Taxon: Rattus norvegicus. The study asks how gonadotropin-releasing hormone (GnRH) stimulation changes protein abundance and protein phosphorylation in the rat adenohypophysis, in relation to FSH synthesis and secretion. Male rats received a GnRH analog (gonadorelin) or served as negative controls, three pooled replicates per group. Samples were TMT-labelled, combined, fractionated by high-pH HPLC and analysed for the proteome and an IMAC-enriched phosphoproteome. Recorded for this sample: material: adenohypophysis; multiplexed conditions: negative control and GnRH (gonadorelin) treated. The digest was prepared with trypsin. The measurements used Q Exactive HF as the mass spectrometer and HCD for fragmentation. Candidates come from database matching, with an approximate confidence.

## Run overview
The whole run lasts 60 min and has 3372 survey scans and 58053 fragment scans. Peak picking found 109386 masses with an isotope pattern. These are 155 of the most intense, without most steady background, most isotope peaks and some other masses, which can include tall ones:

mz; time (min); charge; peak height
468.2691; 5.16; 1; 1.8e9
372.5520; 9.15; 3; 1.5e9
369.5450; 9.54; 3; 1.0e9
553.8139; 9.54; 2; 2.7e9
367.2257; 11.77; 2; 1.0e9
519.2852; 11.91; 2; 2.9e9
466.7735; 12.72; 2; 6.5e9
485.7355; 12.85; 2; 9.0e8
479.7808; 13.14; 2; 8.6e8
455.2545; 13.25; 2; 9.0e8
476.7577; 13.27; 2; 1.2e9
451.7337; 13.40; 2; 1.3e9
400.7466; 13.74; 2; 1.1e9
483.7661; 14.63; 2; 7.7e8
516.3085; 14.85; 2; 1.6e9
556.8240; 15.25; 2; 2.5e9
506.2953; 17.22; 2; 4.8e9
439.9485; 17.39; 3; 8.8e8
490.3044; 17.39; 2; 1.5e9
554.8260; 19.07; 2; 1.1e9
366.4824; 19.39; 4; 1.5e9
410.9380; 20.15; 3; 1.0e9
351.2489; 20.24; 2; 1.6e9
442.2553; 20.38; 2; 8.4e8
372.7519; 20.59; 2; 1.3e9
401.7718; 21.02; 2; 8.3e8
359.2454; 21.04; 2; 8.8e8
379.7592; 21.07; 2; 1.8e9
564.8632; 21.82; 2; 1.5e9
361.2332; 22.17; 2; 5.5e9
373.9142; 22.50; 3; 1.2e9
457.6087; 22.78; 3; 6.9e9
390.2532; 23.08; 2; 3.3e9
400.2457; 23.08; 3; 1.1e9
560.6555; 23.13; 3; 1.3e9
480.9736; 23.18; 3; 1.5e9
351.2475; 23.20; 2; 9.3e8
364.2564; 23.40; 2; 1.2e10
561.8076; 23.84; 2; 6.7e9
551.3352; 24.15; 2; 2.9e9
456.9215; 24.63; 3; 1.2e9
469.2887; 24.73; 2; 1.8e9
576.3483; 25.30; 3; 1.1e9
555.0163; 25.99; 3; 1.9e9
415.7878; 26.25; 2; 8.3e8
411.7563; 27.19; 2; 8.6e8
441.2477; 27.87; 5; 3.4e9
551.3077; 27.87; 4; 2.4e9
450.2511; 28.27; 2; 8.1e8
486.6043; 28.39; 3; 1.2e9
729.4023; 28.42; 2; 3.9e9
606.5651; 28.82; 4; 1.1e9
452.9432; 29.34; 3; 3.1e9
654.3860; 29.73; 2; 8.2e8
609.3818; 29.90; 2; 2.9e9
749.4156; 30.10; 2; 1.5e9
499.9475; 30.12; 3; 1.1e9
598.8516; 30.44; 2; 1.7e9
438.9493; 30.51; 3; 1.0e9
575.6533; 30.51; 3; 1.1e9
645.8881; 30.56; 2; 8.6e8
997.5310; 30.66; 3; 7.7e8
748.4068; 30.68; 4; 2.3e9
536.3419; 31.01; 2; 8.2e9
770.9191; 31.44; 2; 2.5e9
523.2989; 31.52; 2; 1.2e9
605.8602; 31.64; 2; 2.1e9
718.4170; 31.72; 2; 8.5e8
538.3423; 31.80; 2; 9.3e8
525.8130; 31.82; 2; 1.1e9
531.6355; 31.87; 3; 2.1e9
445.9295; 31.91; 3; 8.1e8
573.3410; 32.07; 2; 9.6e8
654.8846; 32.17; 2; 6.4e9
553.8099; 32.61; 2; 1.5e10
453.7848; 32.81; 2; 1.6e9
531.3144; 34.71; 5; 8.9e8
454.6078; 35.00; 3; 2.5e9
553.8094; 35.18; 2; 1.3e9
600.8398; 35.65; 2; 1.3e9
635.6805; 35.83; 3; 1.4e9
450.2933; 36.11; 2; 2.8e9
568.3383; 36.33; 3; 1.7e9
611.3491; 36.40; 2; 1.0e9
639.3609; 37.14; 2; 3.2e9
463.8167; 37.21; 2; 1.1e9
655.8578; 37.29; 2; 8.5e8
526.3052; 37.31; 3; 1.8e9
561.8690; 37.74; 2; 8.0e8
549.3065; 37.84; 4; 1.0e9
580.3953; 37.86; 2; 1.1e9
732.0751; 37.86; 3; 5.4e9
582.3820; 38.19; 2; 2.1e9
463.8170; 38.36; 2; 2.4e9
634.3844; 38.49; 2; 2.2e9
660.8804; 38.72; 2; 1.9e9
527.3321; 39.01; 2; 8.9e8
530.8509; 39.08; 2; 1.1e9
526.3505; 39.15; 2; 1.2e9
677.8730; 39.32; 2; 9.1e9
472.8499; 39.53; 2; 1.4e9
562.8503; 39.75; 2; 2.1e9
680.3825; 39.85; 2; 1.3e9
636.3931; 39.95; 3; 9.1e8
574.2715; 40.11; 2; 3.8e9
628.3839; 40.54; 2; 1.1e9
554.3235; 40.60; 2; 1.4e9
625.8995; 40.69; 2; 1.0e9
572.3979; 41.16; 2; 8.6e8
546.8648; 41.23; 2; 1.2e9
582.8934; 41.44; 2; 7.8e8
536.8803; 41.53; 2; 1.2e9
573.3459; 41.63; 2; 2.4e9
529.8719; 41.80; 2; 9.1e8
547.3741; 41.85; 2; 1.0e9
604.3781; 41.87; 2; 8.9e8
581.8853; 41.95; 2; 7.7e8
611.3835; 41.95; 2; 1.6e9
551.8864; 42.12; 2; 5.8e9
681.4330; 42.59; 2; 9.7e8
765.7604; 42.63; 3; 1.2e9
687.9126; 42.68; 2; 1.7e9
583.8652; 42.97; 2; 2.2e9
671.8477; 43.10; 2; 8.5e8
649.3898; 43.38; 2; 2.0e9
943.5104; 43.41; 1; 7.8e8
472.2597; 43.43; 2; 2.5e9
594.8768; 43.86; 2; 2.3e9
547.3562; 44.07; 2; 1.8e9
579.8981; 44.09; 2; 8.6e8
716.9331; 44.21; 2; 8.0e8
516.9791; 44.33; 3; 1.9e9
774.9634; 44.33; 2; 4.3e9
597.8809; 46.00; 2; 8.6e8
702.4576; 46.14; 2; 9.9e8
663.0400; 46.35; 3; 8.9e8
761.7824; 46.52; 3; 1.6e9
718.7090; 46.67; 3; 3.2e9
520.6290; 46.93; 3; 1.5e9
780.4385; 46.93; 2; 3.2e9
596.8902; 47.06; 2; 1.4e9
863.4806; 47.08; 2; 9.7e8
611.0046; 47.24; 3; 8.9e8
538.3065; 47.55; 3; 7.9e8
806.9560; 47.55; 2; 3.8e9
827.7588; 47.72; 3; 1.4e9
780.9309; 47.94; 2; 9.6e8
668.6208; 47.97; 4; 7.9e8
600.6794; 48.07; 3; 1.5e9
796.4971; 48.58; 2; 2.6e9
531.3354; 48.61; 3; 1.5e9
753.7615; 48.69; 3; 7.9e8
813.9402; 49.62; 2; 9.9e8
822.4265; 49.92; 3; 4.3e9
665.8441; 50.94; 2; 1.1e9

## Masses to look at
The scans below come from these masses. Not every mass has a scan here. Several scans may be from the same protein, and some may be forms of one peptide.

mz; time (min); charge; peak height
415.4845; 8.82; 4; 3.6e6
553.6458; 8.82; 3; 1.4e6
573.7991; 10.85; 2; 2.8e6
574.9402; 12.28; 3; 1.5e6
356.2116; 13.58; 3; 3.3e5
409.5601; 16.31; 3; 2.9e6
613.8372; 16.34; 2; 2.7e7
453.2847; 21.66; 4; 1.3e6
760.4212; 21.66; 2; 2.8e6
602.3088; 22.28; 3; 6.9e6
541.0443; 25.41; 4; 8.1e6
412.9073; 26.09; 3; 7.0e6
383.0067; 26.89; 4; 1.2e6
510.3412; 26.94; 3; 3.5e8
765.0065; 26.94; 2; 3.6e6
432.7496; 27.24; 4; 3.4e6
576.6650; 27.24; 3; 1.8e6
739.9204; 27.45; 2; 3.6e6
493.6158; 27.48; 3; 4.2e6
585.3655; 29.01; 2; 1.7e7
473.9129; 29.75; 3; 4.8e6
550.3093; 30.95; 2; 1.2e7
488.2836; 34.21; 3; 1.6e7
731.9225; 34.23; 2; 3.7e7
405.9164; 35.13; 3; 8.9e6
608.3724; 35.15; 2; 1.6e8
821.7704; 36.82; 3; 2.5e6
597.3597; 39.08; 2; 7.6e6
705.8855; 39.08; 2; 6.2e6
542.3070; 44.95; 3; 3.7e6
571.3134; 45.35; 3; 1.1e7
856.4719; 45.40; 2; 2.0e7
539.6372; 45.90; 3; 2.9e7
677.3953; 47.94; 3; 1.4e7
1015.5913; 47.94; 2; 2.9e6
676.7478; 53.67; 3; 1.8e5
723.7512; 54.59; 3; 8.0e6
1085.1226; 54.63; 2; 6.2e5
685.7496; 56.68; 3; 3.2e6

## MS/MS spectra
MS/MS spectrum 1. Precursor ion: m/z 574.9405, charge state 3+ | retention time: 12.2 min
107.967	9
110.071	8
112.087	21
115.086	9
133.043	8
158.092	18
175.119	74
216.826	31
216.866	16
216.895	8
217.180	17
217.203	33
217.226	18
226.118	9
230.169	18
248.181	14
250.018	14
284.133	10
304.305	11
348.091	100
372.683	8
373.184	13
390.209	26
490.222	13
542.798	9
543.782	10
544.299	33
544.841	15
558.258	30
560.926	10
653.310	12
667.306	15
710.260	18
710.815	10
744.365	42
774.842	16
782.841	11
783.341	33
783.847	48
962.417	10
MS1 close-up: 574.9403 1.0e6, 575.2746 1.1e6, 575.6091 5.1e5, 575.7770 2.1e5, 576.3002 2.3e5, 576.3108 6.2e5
Best hit: [TMT6plex]-C[Carbamidomethyl]C[Carbamidomethyl]C[Carbamidomethyl]LRPQESQR
Probability: 0.99
Explained peaks:
112.087: imm. R-NH3
133.043: imm. C(cam)
158.092: y1-NH3
175.119: y1
230.169: tag ion
372.683: y6^2
373.184: y3-NH3
390.209: y3
490.222: b5^2
667.306: b8^2
710.260: b3
710.815: b9^2
744.365: y6
774.842: b10^2
962.417: b5-NH3

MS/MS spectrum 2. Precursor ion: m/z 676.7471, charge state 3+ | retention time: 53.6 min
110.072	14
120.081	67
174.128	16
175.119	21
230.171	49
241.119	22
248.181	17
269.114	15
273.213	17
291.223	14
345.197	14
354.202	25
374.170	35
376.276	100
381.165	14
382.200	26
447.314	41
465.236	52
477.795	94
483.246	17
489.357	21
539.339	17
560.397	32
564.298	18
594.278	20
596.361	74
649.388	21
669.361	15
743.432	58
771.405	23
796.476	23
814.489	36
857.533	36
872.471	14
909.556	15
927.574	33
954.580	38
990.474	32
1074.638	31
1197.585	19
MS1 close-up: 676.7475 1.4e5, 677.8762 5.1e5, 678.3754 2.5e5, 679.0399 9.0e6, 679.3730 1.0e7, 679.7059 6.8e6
Best hit: [TMT6plex]-ALQ[Deamidated]LGTLFPPAEALK[TMT6plex]
Probability: 0.90
Explained peaks:
120.081: imm. F
230.171: tag ion
273.213: a1
376.276: y1
477.795: y7^2
489.357: y2
560.397: y3
649.388: y10-H2O^2
796.476: b6-H2O
814.489: b6
857.533: y6
909.556: b7-H2O
927.574: b7
954.580: y7
1074.638: b8

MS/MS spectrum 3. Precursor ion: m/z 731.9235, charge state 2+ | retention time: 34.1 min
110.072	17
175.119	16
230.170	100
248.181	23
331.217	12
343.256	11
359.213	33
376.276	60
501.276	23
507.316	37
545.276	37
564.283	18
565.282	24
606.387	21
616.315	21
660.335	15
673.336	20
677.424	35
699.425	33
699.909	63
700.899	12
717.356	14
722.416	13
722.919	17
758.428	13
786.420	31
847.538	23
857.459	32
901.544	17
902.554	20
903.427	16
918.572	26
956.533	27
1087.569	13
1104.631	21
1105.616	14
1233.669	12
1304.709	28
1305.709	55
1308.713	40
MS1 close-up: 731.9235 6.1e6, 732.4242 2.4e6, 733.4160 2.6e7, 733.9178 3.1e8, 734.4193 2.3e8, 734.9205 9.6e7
Best hit: [TMT6plex]-EGEAGIAVMK[TMT6plex]
Probability: 0.99
Explained peaks:
230.170: tag ion
331.217: a1
359.213: b1
376.276: y1
507.316: y2
545.276: b3
606.387: y3
616.315: b4
673.336: b5
677.424: y4
722.919: precursor-H2O^2
758.428: a6
786.420: b6
847.538: y6
857.459: b7
901.544: y7-NH3
902.554: y7-NH3 M+1
918.572: y7
956.533: b8
1087.569: b9
1104.631: y9

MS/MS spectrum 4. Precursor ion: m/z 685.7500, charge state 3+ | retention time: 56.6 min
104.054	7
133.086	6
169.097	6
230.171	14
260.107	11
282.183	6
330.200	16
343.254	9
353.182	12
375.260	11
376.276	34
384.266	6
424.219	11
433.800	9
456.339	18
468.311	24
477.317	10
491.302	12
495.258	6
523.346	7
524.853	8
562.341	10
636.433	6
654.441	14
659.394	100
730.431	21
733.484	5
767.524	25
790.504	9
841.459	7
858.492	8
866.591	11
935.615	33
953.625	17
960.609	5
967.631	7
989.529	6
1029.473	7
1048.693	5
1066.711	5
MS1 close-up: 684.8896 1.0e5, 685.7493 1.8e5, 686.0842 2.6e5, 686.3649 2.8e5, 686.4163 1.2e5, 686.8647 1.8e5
Best hit: [TMT6plex]-LIPTLVSIMQAPADK[TMT6plex]
Probability: 0.99
Explained peaks:
104.054: imm. M
169.097: int(AP)
230.171: tag ion
260.107: int(MQ)
330.200: y4^2
343.254: b1
376.276: y1
456.339: b2
491.302: y2
562.341: y3
636.433: b4-H2O
654.441: b4
659.394: y4
730.431: y5
767.524: b5
841.459: y6-NH3
858.492: y6
866.591: b6
935.615: b7-H2O
953.625: b7
989.529: y7
1048.693: b8-H2O
1066.711: b8

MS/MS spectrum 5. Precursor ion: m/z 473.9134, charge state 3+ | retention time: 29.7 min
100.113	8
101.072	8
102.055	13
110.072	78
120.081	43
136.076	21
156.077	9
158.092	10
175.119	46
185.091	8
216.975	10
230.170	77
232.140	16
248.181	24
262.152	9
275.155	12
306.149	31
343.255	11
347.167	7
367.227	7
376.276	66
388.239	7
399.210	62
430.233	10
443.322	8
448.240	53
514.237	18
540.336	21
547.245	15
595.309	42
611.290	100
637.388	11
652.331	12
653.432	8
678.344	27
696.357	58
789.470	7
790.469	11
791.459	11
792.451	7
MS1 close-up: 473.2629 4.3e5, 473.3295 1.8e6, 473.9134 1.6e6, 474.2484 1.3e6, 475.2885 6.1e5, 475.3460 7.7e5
Best hit: [TMT6plex]-W[Dioxidation]FTIPDHSR
Probability: 0.90
Explained peaks:
110.072: imm. H
120.081: imm. F
158.092: y1-NH3
175.119: y1
230.170: tag ion
262.152: y2
306.149: y5^2
399.210: y3
448.240: b1
514.237: y4
595.309: b2
611.290: y5
678.344: b3-H2O
696.357: b3

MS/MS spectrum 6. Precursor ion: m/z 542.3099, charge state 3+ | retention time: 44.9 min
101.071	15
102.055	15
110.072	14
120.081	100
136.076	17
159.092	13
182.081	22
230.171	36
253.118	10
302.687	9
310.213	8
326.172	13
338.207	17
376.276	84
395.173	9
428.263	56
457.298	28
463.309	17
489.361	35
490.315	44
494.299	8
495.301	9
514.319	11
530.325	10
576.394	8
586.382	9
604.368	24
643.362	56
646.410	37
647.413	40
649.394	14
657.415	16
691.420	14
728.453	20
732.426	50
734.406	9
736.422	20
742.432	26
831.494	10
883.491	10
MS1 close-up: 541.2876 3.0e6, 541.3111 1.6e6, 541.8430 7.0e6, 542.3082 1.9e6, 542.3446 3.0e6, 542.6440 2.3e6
Best hit: [TMT6plex]-AVNEVFSC[Carbamidomethyl]IK[TMT6plex]
Probability: 0.99
Explained peaks:
102.055: imm. E
120.081: imm. F
230.171: tag ion
376.276: y1
489.361: y2
514.319: b3
643.362: b4
649.394: y3
736.422: y4
742.432: b5
883.491: y5

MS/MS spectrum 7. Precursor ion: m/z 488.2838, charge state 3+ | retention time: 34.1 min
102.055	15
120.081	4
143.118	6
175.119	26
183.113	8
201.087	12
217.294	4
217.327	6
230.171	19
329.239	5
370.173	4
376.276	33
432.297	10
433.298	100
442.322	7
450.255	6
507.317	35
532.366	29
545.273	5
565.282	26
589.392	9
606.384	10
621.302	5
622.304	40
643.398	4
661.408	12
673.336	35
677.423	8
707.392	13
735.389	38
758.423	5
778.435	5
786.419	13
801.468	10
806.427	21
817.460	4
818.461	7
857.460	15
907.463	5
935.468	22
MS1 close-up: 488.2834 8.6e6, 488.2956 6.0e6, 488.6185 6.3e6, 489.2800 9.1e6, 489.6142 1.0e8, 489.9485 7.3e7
Same neutral mass as scan 3, at another charge and at about the same time. Shared peaks include scan 3's b3, b5, b6, b7, y1, y2, y3 and y4.
Best hit: [TMT6plex]-EGEAGIAVMK[TMT6plex]
Probability: 0.99
Explained peaks:
102.055: imm. E
230.171: tag ion
376.276: y1
507.317: y2
545.273: b3
606.384: y3
673.336: b5
677.423: y4
758.423: a6
786.419: b6
857.460: b7

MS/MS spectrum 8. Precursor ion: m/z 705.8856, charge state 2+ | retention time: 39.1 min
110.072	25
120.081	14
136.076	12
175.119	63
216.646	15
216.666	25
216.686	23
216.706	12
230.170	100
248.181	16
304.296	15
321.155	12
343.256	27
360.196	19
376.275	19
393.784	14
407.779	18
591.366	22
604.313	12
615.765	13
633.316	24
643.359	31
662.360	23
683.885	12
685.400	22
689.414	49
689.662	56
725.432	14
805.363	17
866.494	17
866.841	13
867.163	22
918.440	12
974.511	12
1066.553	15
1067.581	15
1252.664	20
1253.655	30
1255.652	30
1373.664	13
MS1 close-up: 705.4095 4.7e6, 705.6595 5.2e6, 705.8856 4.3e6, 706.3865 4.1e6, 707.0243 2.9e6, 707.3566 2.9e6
Best hit: [TMT6plex]-DTMLAAAAVYR
Probability: 0.90
Explained peaks:
136.076: imm. Y
175.119: y1
230.170: tag ion
321.155: y2-NH3
974.511: b8
1066.553: y10

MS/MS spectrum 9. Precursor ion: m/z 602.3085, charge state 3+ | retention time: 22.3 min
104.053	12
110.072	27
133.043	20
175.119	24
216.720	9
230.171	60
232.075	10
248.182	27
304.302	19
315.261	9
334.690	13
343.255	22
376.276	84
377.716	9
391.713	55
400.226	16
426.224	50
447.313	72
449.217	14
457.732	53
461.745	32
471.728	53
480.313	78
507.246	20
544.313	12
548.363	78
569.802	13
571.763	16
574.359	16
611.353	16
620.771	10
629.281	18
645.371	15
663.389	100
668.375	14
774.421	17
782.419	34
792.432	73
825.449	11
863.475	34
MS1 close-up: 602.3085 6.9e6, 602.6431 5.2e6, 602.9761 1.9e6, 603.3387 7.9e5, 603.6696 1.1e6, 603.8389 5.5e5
Best hit: [TMT6plex]-IHMGNC[Carbamidomethyl]AEN[Deamidated]TAK[TMT6plex]
Probability: 0.99
Explained peaks:
104.053: imm. M
110.072: imm. H
133.043: imm. C(cam)
230.171: tag ion
232.075: int(C[Carbamidomethyl]A)
315.261: a1
334.690: b4^2
343.255: b1
376.276: y1
391.713: b5^2
447.313: y2
471.728: b6^2
480.313: b2
507.246: b7^2
548.363: y3
571.763: b8^2
611.353: b3
620.771: b9-NH3^2
629.281: b9^2
645.371: y4-H2O
663.389: y4
668.375: b4
774.421: y5-H2O
782.419: b5
792.432: y5
863.475: y6

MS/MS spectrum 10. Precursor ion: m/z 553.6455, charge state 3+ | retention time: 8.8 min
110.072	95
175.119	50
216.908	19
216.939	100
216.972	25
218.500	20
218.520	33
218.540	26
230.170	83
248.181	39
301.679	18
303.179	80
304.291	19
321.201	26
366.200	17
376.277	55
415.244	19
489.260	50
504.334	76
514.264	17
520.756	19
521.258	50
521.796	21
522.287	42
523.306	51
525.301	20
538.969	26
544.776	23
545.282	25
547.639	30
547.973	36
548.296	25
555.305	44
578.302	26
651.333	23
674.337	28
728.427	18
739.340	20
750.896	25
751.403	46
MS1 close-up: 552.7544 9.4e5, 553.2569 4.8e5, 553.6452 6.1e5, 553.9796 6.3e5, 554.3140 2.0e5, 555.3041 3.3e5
Best hit: [TMT6plex]-TRDEVTSHQK[TMT6plex]
Probability: 0.99
Explained peaks:
110.072: imm. H
230.170: tag ion
301.679: b3^2
321.201: y3^2
366.200: b4^2
376.277: y1
415.244: y5^2
504.334: y2
547.639: precursor-H2O^3
547.973: precursor-NH3^3
578.302: b8^2
728.427: y4

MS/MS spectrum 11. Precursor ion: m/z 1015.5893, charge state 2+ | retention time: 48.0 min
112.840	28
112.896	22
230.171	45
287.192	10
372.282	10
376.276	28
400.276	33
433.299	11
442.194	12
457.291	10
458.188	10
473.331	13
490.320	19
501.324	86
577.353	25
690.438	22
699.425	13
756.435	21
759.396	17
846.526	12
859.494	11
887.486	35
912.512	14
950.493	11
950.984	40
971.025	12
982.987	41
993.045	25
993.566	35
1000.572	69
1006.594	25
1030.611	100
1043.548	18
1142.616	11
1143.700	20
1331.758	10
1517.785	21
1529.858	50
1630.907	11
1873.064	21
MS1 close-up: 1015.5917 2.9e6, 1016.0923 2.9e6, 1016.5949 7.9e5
Best hit: [TMT6plex]-GLTPTGMLPSGVLSGGK[TMT6plex]
Probability: 0.99
Explained peaks:
230.171: tag ion
287.192: b1
372.282: a2
376.276: y1
400.276: b2
433.299: y2
473.331: a3
490.320: y3
501.324: b3
577.353: y4
690.438: y5
699.425: b5
846.526: y7
859.494: a7
887.486: b7
1000.572: b8
1006.594: precursor-H2O^2
1030.611: y9
1143.700: y10
1331.758: y12
1529.858: y14
1630.907: y15

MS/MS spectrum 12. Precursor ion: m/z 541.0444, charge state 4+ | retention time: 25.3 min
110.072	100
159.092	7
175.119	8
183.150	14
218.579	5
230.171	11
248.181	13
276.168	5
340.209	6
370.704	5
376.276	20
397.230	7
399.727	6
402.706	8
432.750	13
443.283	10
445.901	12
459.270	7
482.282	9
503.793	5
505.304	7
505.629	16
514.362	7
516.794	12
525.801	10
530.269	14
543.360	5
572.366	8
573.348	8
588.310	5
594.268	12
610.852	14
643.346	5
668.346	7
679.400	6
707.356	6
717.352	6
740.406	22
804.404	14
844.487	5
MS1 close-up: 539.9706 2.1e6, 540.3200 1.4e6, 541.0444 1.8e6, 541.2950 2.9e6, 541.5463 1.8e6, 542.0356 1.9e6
Best hit: [TMT6plex]-VNVHGGAVSLGHPIGM[Oxidation]SGAR
Probability: 0.99
Explained peaks:
110.072: imm. H
175.119: y1
230.171: tag ion
340.209: b4^2
370.704: y8-CH4SO^2
397.230: b6^2
402.706: y8^2
432.750: b7^2
443.283: b2
482.282: b8^2
516.794: b9-H2O^2
525.801: b9^2
530.269: y6-CH4SO
594.268: y6
610.852: b11^2
707.356: y7
740.406: y8-CH4SO
804.404: y8

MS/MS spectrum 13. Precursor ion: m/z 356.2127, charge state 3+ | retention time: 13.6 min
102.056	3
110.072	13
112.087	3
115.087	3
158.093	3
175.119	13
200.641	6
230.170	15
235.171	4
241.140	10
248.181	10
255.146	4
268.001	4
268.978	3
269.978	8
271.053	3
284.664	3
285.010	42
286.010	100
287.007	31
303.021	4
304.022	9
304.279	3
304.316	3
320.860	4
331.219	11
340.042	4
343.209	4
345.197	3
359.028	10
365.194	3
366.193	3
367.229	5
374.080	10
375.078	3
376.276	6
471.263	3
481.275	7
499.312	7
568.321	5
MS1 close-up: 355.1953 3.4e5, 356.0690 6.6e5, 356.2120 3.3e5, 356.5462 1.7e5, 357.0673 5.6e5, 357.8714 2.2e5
Best hit: [TMT6plex]-TPAPQAPR
Probability: 0.90
Explained peaks:
112.087: imm. R-NH3
158.093: y1-NH3
175.119: y1
230.170: tag ion
255.146: y2-NH3
284.664: y5^2
331.219: b1
343.209: y3
471.263: y4
499.312: b3
568.321: y5

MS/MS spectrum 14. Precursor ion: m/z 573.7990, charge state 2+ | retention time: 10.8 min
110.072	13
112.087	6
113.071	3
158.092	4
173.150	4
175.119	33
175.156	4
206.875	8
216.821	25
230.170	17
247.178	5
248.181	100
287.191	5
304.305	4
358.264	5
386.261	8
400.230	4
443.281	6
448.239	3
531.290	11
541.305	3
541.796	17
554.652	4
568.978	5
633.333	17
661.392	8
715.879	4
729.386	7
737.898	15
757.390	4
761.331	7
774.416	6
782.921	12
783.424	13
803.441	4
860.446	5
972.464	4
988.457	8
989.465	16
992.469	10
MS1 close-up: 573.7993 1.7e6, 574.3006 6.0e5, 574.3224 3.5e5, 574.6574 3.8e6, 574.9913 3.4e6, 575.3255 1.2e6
Best hit: [TMT6plex]-GVGPGC[Carbamidomethyl]NTR
Probability: 0.99
Explained peaks:
112.087: imm. R-NH3
158.092: y1-NH3
175.119: y1
230.170: tag ion
287.191: b1
358.264: a2
386.261: b2
443.281: b3
729.386: a6
757.390: b6
761.331: y7
972.464: b8

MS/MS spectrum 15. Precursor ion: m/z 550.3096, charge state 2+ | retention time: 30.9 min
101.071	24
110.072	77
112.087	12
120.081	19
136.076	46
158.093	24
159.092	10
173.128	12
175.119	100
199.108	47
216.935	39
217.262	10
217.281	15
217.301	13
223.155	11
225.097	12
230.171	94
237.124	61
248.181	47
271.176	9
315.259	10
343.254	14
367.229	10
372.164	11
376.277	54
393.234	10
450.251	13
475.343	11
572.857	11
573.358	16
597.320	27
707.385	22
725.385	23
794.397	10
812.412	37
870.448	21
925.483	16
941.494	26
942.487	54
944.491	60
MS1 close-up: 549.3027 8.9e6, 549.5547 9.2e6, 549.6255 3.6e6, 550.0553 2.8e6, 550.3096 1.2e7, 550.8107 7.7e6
Best hit: [TMT6plex]-YGFQSLR
Probability: 0.99
Explained peaks:
101.071: imm. Q
112.087: imm. R-NH3
120.081: imm. F
136.076: imm. Y
158.093: y1-NH3
175.119: y1
230.171: tag ion
271.176: y2-NH3
393.234: b1
450.251: b2
597.320: b3
707.385: y6
725.385: b4
794.397: b5-H2O
812.412: b5
925.483: b6

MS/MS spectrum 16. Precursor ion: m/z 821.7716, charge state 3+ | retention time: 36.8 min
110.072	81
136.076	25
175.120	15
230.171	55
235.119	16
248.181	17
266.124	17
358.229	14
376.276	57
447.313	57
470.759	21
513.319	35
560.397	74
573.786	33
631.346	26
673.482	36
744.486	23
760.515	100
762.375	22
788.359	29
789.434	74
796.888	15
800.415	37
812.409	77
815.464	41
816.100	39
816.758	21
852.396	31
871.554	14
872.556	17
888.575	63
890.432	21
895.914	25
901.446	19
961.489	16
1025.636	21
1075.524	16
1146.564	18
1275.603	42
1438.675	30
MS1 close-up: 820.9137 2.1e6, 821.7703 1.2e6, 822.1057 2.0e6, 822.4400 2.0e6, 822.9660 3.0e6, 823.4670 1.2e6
Best hit: [TMT6plex]-QC[Carbamidomethyl]IMQANAEYHQSILAK[TMT6plex]
Probability: 0.99
Explained peaks:
110.072: imm. H
136.076: imm. Y
230.171: tag ion
266.124: int(HQ)
358.229: b1
376.276: y1
447.313: y2
513.319: y7^2
560.397: y3
631.346: b3
673.482: y4
760.515: y5
762.375: b4
788.359: b11^2
816.100: precursor-NH3^3
852.396: b12^2
871.554: y6-NH3
888.575: y6
890.432: b5
895.914: b13^2
961.489: b6
1025.636: y7
1075.524: b7
1146.564: b8
1275.603: b9
1438.675: b10

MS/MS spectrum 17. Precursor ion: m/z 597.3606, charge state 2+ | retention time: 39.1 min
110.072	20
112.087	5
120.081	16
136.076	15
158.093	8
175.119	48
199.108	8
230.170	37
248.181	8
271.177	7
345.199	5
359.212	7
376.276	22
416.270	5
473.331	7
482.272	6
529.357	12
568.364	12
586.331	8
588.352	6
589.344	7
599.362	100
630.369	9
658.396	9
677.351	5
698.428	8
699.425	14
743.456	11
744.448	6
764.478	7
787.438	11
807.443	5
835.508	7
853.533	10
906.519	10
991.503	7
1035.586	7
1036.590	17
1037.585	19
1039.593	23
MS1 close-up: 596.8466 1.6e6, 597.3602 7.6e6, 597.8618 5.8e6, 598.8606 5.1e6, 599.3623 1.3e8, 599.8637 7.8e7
Best hit: [TMT6plex]-EAVTLYLR
Probability: 0.99
Explained peaks:
112.087: imm. R-NH3
136.076: imm. Y
158.093: y1-NH3
175.119: y1
230.170: tag ion
271.177: y2-NH3
359.212: b1
588.352: precursor-H2O^2
630.369: b4
743.456: b5
764.478: y6
835.508: y7
906.519: b6

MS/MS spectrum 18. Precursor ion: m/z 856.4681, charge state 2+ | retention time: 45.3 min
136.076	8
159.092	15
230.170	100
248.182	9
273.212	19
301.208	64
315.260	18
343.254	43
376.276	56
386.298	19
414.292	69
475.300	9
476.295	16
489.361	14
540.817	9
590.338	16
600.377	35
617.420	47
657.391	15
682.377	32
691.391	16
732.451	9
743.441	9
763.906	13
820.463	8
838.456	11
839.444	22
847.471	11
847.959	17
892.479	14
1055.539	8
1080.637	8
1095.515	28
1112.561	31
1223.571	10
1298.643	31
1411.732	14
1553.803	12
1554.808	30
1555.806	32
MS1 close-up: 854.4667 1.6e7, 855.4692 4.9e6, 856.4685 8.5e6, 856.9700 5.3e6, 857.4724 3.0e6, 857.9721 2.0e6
Best hit: [TMT6plex]-AIWGYC[Carbamidomethyl]DQLK[TMT6plex]
Probability: 0.99
Explained peaks:
136.076: imm. Y
159.092: imm. W
230.170: tag ion
273.212: a1
301.208: b1
376.276: y1
386.298: a2
414.292: b2
489.361: y2
600.377: b3
617.420: y3
657.391: b4
732.451: y4
820.463: b5
847.471: precursor-H2O^2
847.959: precursor-NH3^2
892.479: y5
1055.539: y6
1095.515: b7
1112.561: y7
1223.571: b8
1298.643: y8
1411.732: y9

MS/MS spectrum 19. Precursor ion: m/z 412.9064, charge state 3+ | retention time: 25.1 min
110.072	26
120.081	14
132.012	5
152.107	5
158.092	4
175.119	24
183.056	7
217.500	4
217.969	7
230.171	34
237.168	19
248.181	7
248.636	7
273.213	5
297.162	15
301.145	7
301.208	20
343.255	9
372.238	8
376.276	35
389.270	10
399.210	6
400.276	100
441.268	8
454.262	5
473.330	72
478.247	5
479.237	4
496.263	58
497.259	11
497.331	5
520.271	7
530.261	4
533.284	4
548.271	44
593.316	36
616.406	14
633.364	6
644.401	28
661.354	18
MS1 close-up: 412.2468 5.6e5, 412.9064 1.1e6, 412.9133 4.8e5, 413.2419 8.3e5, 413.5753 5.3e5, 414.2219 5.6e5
Best hit: [TMT6plex]-AVPFPPSHR
Probability: 0.99
Explained peaks:
110.072: imm. H
120.081: imm. F
158.092: y1-NH3
175.119: y1
230.171: tag ion
248.636: y4^2
273.213: a1
297.162: y5^2
301.208: b1
399.210: y3
400.276: b2
479.237: y4-NH3
496.263: y4
497.331: b3
593.316: y5
616.406: a4
644.401: b4

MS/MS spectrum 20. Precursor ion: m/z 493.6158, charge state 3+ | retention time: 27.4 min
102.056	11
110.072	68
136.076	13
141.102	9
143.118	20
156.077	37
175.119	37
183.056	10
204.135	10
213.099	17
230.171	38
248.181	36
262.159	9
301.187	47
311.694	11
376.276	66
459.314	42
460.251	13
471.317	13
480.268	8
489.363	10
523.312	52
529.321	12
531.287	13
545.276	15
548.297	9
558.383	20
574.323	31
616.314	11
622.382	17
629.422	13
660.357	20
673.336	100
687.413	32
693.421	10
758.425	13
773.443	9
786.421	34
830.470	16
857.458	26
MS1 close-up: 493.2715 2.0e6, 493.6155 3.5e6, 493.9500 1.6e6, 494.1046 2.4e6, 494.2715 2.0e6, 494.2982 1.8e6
Against scan 3, the neutral mass is about 15.99 Da heavier. Recurring here: that scan's b3, b4, b5, b6, b7 and y1. Shifted by that mass: that scan's y2 to 523.312, y3 to 622.382, y4 to 693.421.
Best hit: [TMT6plex]-EGEAGIAVM[Oxidation]K[TMT6plex]
Probability: 0.99
Explained peaks:
102.056: imm. E
230.171: tag ion
262.159: y2^2
311.694: y3^2
376.276: y1
459.314: y2-CH4SO
523.312: y2
545.276: b3
558.383: y3-CH4SO
616.314: b4
622.382: y3
629.422: y4-CH4SO
673.336: b5
693.421: y4
758.425: a6
786.421: b6
857.458: b7

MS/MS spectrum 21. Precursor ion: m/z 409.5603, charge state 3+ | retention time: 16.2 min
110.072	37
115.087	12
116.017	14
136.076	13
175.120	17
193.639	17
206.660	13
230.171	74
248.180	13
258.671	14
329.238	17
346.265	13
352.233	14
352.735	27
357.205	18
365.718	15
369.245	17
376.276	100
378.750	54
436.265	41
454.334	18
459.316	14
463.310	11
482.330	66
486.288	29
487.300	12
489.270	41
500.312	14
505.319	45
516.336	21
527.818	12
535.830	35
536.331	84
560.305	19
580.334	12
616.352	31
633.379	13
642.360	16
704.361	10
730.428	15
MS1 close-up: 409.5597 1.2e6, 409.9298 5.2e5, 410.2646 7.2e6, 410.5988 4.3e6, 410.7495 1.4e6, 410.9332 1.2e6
Best hit: [TMT6plex]-VC[Carbamidomethyl]ASGM[Oxidation]K[TMT6plex]
Probability: 0.99
Explained peaks:
230.171: tag ion
329.238: b1
376.276: y1
459.316: y2-CH4SO
489.270: b2
516.336: y3-CH4SO
560.305: b3
580.334: y3
704.361: b5

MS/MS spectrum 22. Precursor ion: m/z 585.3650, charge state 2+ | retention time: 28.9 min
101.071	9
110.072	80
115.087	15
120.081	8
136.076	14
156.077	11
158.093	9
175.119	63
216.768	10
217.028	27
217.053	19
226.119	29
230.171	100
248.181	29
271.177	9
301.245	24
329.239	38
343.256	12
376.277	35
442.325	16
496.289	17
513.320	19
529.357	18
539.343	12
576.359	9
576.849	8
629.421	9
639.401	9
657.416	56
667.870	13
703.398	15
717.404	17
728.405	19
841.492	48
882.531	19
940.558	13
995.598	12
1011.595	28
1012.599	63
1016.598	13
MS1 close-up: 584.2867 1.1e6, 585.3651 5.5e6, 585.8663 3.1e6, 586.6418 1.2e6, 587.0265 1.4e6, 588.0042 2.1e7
Best hit: [TMT6plex]-VLSQPQLR
Probability: 0.99
Explained peaks:
101.071: imm. Q
158.093: y1-NH3
175.119: y1
226.119: int(QP)
230.171: tag ion
271.177: y2-NH3
301.245: a1
329.239: b1
442.325: b2
496.289: y4-NH3
513.320: y4
529.357: b3
576.359: precursor-H2O^2
576.849: precursor-NH3^2
629.421: a4
639.401: b4-H2O
657.416: b4
728.405: y6
841.492: y7
882.531: b6

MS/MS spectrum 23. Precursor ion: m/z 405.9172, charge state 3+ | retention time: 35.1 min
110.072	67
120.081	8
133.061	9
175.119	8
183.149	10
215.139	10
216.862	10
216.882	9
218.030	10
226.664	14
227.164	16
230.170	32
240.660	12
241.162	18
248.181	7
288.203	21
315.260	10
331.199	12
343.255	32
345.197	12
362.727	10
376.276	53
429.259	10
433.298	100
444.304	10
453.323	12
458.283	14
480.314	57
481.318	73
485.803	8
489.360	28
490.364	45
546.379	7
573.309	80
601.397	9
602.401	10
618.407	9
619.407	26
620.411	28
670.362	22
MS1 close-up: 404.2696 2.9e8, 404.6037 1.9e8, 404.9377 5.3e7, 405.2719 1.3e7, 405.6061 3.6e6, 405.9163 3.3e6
Best hit: [TMT6plex]-DLDPIGK[TMT6plex]
Probability: 0.99
Explained peaks:
230.170: tag ion
345.197: b1
376.276: y1
433.298: y2
458.283: b2
546.379: y3
573.309: b3
670.362: b4

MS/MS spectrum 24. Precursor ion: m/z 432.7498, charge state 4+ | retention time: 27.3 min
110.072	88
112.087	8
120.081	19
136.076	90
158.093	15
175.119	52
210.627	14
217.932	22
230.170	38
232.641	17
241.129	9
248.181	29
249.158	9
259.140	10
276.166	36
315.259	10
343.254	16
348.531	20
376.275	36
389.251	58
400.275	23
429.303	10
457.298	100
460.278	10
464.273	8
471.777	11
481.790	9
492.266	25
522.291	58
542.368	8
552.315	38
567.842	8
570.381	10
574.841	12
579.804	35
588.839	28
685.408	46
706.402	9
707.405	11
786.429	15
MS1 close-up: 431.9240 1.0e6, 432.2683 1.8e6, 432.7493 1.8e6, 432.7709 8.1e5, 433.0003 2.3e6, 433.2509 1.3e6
Best hit: [TMT6plex]-LGGLDTRPHYITR
Probability: 0.99
Explained peaks:
110.072: imm. H
112.087: imm. R-NH3
136.076: imm. Y
158.093: y1-NH3
175.119: y1
230.170: tag ion
259.140: y2-NH3
276.166: y2
315.259: a1
343.254: b1
348.531: y8^3
389.251: y3
400.275: b2
429.303: a3
457.298: b3
471.777: b7^2
492.266: int(TRPH)
522.291: y8^2
552.315: y4
570.381: b4
579.804: y9^2
588.839: b9^2
685.408: b5
786.429: y6

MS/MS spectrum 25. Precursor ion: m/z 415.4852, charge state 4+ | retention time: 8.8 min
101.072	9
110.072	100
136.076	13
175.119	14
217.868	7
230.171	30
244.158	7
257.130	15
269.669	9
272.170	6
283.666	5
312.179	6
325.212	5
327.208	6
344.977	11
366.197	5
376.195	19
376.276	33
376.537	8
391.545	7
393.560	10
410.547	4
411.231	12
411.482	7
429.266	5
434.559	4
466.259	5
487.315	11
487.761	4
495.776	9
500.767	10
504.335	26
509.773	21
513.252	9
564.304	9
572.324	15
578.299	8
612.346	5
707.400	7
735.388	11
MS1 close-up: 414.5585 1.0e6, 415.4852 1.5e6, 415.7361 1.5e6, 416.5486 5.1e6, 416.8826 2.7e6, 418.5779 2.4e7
Same neutral mass as scan 10, at another charge and at about the same time. Shared peaks include that scan's b4^2, b8^2, y1 and y2.
Best hit: [TMT6plex]-TRDEVTSHQK[TMT6plex]
Probability: 0.98
Explained peaks:
101.072: imm. Q
110.072: imm. H
230.171: tag ion
244.158: y2-NH3^2
366.197: b4^2
376.276: y1
391.545: y8^3
411.231: precursor-NH3^4
411.482: precursor-NH3^4 M+1
466.259: b6^2
487.315: b2
500.767: b7-H2O^2
504.335: y2
509.773: b7^2
578.299: b8^2

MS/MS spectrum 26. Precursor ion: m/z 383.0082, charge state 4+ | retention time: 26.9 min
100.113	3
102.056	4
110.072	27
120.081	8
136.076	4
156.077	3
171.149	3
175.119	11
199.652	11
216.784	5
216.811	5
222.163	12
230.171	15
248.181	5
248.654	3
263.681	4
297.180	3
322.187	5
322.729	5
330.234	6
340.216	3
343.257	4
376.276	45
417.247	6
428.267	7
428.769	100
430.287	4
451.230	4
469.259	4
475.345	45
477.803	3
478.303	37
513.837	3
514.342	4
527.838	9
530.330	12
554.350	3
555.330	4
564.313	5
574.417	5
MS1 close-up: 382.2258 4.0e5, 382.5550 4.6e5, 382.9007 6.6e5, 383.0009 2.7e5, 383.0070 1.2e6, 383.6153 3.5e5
Best hit: [TMT6plex]-GK[TMT6plex]PDVVVK[TMT6plex]
Probability: 0.95
Explained peaks:
230.171: tag ion
322.729: b2^2
376.276: y1
428.769: b4^2
475.345: y2
478.303: b5^2
527.838: b6^2
574.417: y3

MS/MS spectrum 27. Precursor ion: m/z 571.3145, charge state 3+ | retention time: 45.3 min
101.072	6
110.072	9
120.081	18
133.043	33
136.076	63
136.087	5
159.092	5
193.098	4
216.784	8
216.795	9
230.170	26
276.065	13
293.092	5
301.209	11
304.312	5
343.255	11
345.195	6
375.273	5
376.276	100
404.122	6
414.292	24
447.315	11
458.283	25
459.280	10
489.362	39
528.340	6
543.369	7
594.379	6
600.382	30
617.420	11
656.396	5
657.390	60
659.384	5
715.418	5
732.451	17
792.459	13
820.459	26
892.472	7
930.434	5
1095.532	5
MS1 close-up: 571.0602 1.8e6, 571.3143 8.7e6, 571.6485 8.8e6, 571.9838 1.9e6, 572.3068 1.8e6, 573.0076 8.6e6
Same neutral mass as scan 18, in a different charge state and at about the same time. The peaks in common include scan 18's b4, b5, b7, y1, y2, y3, y4 and y5.
Best hit: [TMT6plex]-AIWGYC[Carbamidomethyl]DQLK[TMT6plex]
Probability: 0.99
Explained peaks:
101.072: imm. Q
133.043: imm. C(cam)
136.076: imm. Y
159.092: imm. W
230.170: tag ion
276.065: int(C[Carbamidomethyl]D)
301.209: b1
376.276: y1
404.122: int(C[Carbamidomethyl]DQ)
414.292: b2
489.362: y2
600.382: b3
617.420: y3
657.390: b4
715.418: y4-NH3
732.451: y4
792.459: a5
820.459: b5
892.472: y5
1095.532: b7

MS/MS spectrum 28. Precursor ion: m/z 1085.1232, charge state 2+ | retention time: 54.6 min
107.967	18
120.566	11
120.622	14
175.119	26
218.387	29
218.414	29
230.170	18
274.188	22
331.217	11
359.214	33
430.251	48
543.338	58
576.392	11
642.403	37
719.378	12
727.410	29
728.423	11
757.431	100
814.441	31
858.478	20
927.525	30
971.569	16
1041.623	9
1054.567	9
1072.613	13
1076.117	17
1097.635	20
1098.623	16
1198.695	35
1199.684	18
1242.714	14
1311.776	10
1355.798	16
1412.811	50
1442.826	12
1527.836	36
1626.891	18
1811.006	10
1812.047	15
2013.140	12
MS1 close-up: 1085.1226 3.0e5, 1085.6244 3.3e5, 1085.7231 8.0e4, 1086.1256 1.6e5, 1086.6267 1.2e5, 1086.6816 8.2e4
Best hit: [TMT6plex]-EALVDTLTGILSPVQEVR
Probability: 0.99
Explained peaks:
175.119: y1
230.170: tag ion
274.188: y2
331.217: a1
359.214: b1
430.251: b2
543.338: b3
642.403: b4
727.410: y6
757.431: b5
814.441: y7
858.478: b6
927.525: y8
971.569: b7
1072.613: b8
1076.117: precursor-H2O^2
1097.635: y10
1198.695: y11
1242.714: b10
1311.776: y12
1355.798: b11
1412.811: y13
1442.826: b12
1527.836: y14
1626.891: y15

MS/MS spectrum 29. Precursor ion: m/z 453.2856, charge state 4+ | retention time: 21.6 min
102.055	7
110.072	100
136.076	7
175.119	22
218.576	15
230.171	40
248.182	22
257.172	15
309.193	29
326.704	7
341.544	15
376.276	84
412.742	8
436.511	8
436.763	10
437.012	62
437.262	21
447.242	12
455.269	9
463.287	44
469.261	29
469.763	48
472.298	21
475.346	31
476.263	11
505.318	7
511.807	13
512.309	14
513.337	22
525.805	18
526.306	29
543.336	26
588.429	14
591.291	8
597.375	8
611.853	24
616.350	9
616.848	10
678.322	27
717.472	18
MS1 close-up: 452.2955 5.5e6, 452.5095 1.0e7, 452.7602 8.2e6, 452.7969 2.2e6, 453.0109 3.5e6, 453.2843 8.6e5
Best hit: [TMT6plex]-SHK[TMT6plex]NPAEIVK[TMT6plex]
Probability: 0.99
Explained peaks:
102.055: imm. E
110.072: imm. H
230.171: tag ion
309.193: b4^3
341.544: b5^3
376.276: y1
463.287: b4^2
475.346: y2
511.807: b5^2
512.309: b5^2 M+1
588.429: y3
611.853: b7^2
717.472: y4

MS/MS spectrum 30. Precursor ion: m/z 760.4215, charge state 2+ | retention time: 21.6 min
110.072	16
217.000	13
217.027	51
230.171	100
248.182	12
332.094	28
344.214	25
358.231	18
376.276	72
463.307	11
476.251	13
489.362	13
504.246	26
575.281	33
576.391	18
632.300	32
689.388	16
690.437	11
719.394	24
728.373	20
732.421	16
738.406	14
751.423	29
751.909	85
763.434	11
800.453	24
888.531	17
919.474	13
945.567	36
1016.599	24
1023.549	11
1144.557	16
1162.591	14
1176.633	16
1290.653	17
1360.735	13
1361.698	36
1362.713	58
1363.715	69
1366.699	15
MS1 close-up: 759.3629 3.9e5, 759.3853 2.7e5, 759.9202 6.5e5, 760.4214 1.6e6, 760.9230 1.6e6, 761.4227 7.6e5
Best hit: [TMT6plex]-NC[Carbamidomethyl]AGPTNSLK[TMT6plex]
Probability: 0.99
Explained peaks:
230.171: tag ion
344.214: b1
376.276: y1
476.251: a2
489.362: y2
504.246: b2
575.281: b3
576.391: y3
632.300: b4
690.437: y4
751.423: precursor-H2O^2
751.909: precursor-NH3^2
888.531: y6
945.567: y7
1016.599: y8
1144.557: b9
1176.633: y9

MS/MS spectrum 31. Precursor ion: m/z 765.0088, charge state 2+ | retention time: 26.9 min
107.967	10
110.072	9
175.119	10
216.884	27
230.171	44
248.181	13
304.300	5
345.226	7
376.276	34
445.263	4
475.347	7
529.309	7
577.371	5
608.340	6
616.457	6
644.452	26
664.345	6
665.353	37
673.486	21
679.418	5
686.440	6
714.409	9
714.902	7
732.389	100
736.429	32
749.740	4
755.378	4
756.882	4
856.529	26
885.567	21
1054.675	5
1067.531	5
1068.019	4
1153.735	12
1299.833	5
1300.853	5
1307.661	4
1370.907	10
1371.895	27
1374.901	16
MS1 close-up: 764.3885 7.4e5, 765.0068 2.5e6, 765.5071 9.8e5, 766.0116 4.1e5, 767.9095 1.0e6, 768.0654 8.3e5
Best hit: [TMT6plex]-GK[TMT6plex]PDVVVK[TMT6plex]
Probability: 0.98
Explained peaks:
230.171: tag ion
376.276: y1
475.347: y2
577.371: b7^2
616.457: a2
644.452: b2
673.486: y4
856.529: b4
885.567: y6
1054.675: b6
1153.735: b7

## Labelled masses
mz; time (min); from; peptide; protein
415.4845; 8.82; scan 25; [TMT6plex]-TRDEVTSHQK[TMT6plex]; Clip1
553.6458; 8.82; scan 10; [TMT6plex]-TRDEVTSHQK[TMT6plex]; Clip1
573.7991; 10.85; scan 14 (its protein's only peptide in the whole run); [TMT6plex]-GVGPGC[Carbamidomethyl]NTR; E2f4 (rests on one peptide)
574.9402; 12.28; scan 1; [TMT6plex]-C[Carbamidomethyl]C[Carbamidomethyl]C[Carbamidomethyl]LRPQESQR; Fbxo38
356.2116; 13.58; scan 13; [TMT6plex]-TPAPQAPR; Ccdc97
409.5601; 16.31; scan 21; [TMT6plex]-VC[Carbamidomethyl]ASGM[Oxidation]K[TMT6plex]; Acat1
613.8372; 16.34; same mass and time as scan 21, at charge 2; [TMT6plex]-VC[Carbamidomethyl]ASGM[Oxidation]K[TMT6plex]; Acat1
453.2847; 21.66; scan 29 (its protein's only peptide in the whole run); [TMT6plex]-SHK[TMT6plex]NPAEIVK[TMT6plex]; Cab39l (rests on one peptide)
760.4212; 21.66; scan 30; [TMT6plex]-NC[Carbamidomethyl]AGPTNSLK[TMT6plex]; Fbxo38
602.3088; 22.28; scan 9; [TMT6plex]-IHMGNC[Carbamidomethyl]AEN[Deamidated]TAK[TMT6plex]; Acat1
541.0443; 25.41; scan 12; [TMT6plex]-VNVHGGAVSLGHPIGM[Oxidation]SGAR; Acat1
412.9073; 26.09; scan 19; [TMT6plex]-AVPFPPSHR; Ppp3ca
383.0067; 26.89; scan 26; [TMT6plex]-GK[TMT6plex]PDVVVK[TMT6plex]; Acat1
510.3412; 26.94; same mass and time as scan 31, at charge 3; [TMT6plex]-GK[TMT6plex]PDVVVK[TMT6plex]; Acat1
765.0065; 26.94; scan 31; [TMT6plex]-GK[TMT6plex]PDVVVK[TMT6plex]; Acat1
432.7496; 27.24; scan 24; [TMT6plex]-LGGLDTRPHYITR; Vps52
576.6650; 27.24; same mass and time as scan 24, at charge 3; [TMT6plex]-LGGLDTRPHYITR; Vps52
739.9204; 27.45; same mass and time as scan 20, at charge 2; [TMT6plex]-EGEAGIAVM[Oxidation]K[TMT6plex]; Eci1
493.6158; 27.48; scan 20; [TMT6plex]-EGEAGIAVM[Oxidation]K[TMT6plex]; Eci1
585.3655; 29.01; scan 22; [TMT6plex]-VLSQPQLR; Vps52
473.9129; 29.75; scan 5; [TMT6plex]-W[Dioxidation]FTIPDHSR; Eci1
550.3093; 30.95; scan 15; [TMT6plex]-YGFQSLR; Pcyox1
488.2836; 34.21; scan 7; [TMT6plex]-EGEAGIAVMK[TMT6plex]; Eci1
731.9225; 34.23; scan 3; [TMT6plex]-EGEAGIAVMK[TMT6plex]; Eci1
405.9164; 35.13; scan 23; [TMT6plex]-DLDPIGK[TMT6plex]; Pdcd6ip
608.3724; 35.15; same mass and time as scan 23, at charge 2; [TMT6plex]-DLDPIGK[TMT6plex]; Pdcd6ip
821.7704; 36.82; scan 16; [TMT6plex]-QC[Carbamidomethyl]IMQANAEYHQSILAK[TMT6plex]; Pdcd6ip
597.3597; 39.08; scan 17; [TMT6plex]-EAVTLYLR; Fbxo38
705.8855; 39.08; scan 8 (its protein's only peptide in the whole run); [TMT6plex]-DTMLAAAAVYR; Ndufaf5 (rests on one peptide)
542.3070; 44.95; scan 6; [TMT6plex]-AVNEVFSC[Carbamidomethyl]IK[TMT6plex]; Fbxo38
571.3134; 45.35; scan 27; [TMT6plex]-AIWGYC[Carbamidomethyl]DQLK[TMT6plex]; Ipo9
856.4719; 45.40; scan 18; [TMT6plex]-AIWGYC[Carbamidomethyl]DQLK[TMT6plex]; Ipo9
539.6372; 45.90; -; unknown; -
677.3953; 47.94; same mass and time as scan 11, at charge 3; [TMT6plex]-GLTPTGMLPSGVLSGGK[TMT6plex]; Ppp3ca
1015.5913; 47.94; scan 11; [TMT6plex]-GLTPTGMLPSGVLSGGK[TMT6plex]; Ppp3ca
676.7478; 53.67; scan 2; [TMT6plex]-ALQ[Deamidated]LGTLFPPAEALK[TMT6plex]; Eci1
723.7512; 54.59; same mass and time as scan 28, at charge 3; [TMT6plex]-EALVDTLTGILSPVQEVR; Ipo9
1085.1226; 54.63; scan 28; [TMT6plex]-EALVDTLTGILSPVQEVR; Ipo9
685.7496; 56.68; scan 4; [TMT6plex]-LIPTLVSIMQAPADK[TMT6plex]; Ipo9

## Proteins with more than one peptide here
- Scans 1, 6, 17 and 30: 4 peptides of F-box protein 38 (Fbxo38, D3ZIK8). These scans cover residues 62-69, 241-250, 394-403 and 778-788 of its 1190 residues.
- Scans 2, 3, 5, 7 and 20: 3 peptides of Enoyl-CoA delta isomerase 1, mitochondrial (Eci1, P23965). These scans cover residues 39-48, 192-206 and 230-238 of its 289 residues.
- Scans 4, 18, 27 and 28: 3 peptides of Importin 9 (Ipo9, D4A857). These scans cover residues 23-40, 540-549 and 647-661 of its 1041 residues.
- Scans 9, 12, 21, 26 and 31: 4 peptides of Acetyl-CoA acetyltransferase, mitochondrial (Acat1, P17764). These scans cover residues 122-128, 188-199, 241-248 and 371-390 of its 424 residues.
- Scans 11 and 19: 2 peptides of Protein phosphatase 3 catalytic subunit alpha (Ppp3ca, P63329). These scans cover residues 20-28 and 425-441 of its 521 residues.
- Scans 16 and 23: 2 peptides of Programmed cell death 6-interacting protein (Pdcd6ip, Q9QZA2). These scans cover residues 254-270 and 333-339 of its 873 residues.
- Scans 22 and 24: 2 peptides of Vacuolar protein sorting-associated protein 52 homolog (Vps52, O55166). These scans cover residues 499-511 and 691-698 of its 723 residues.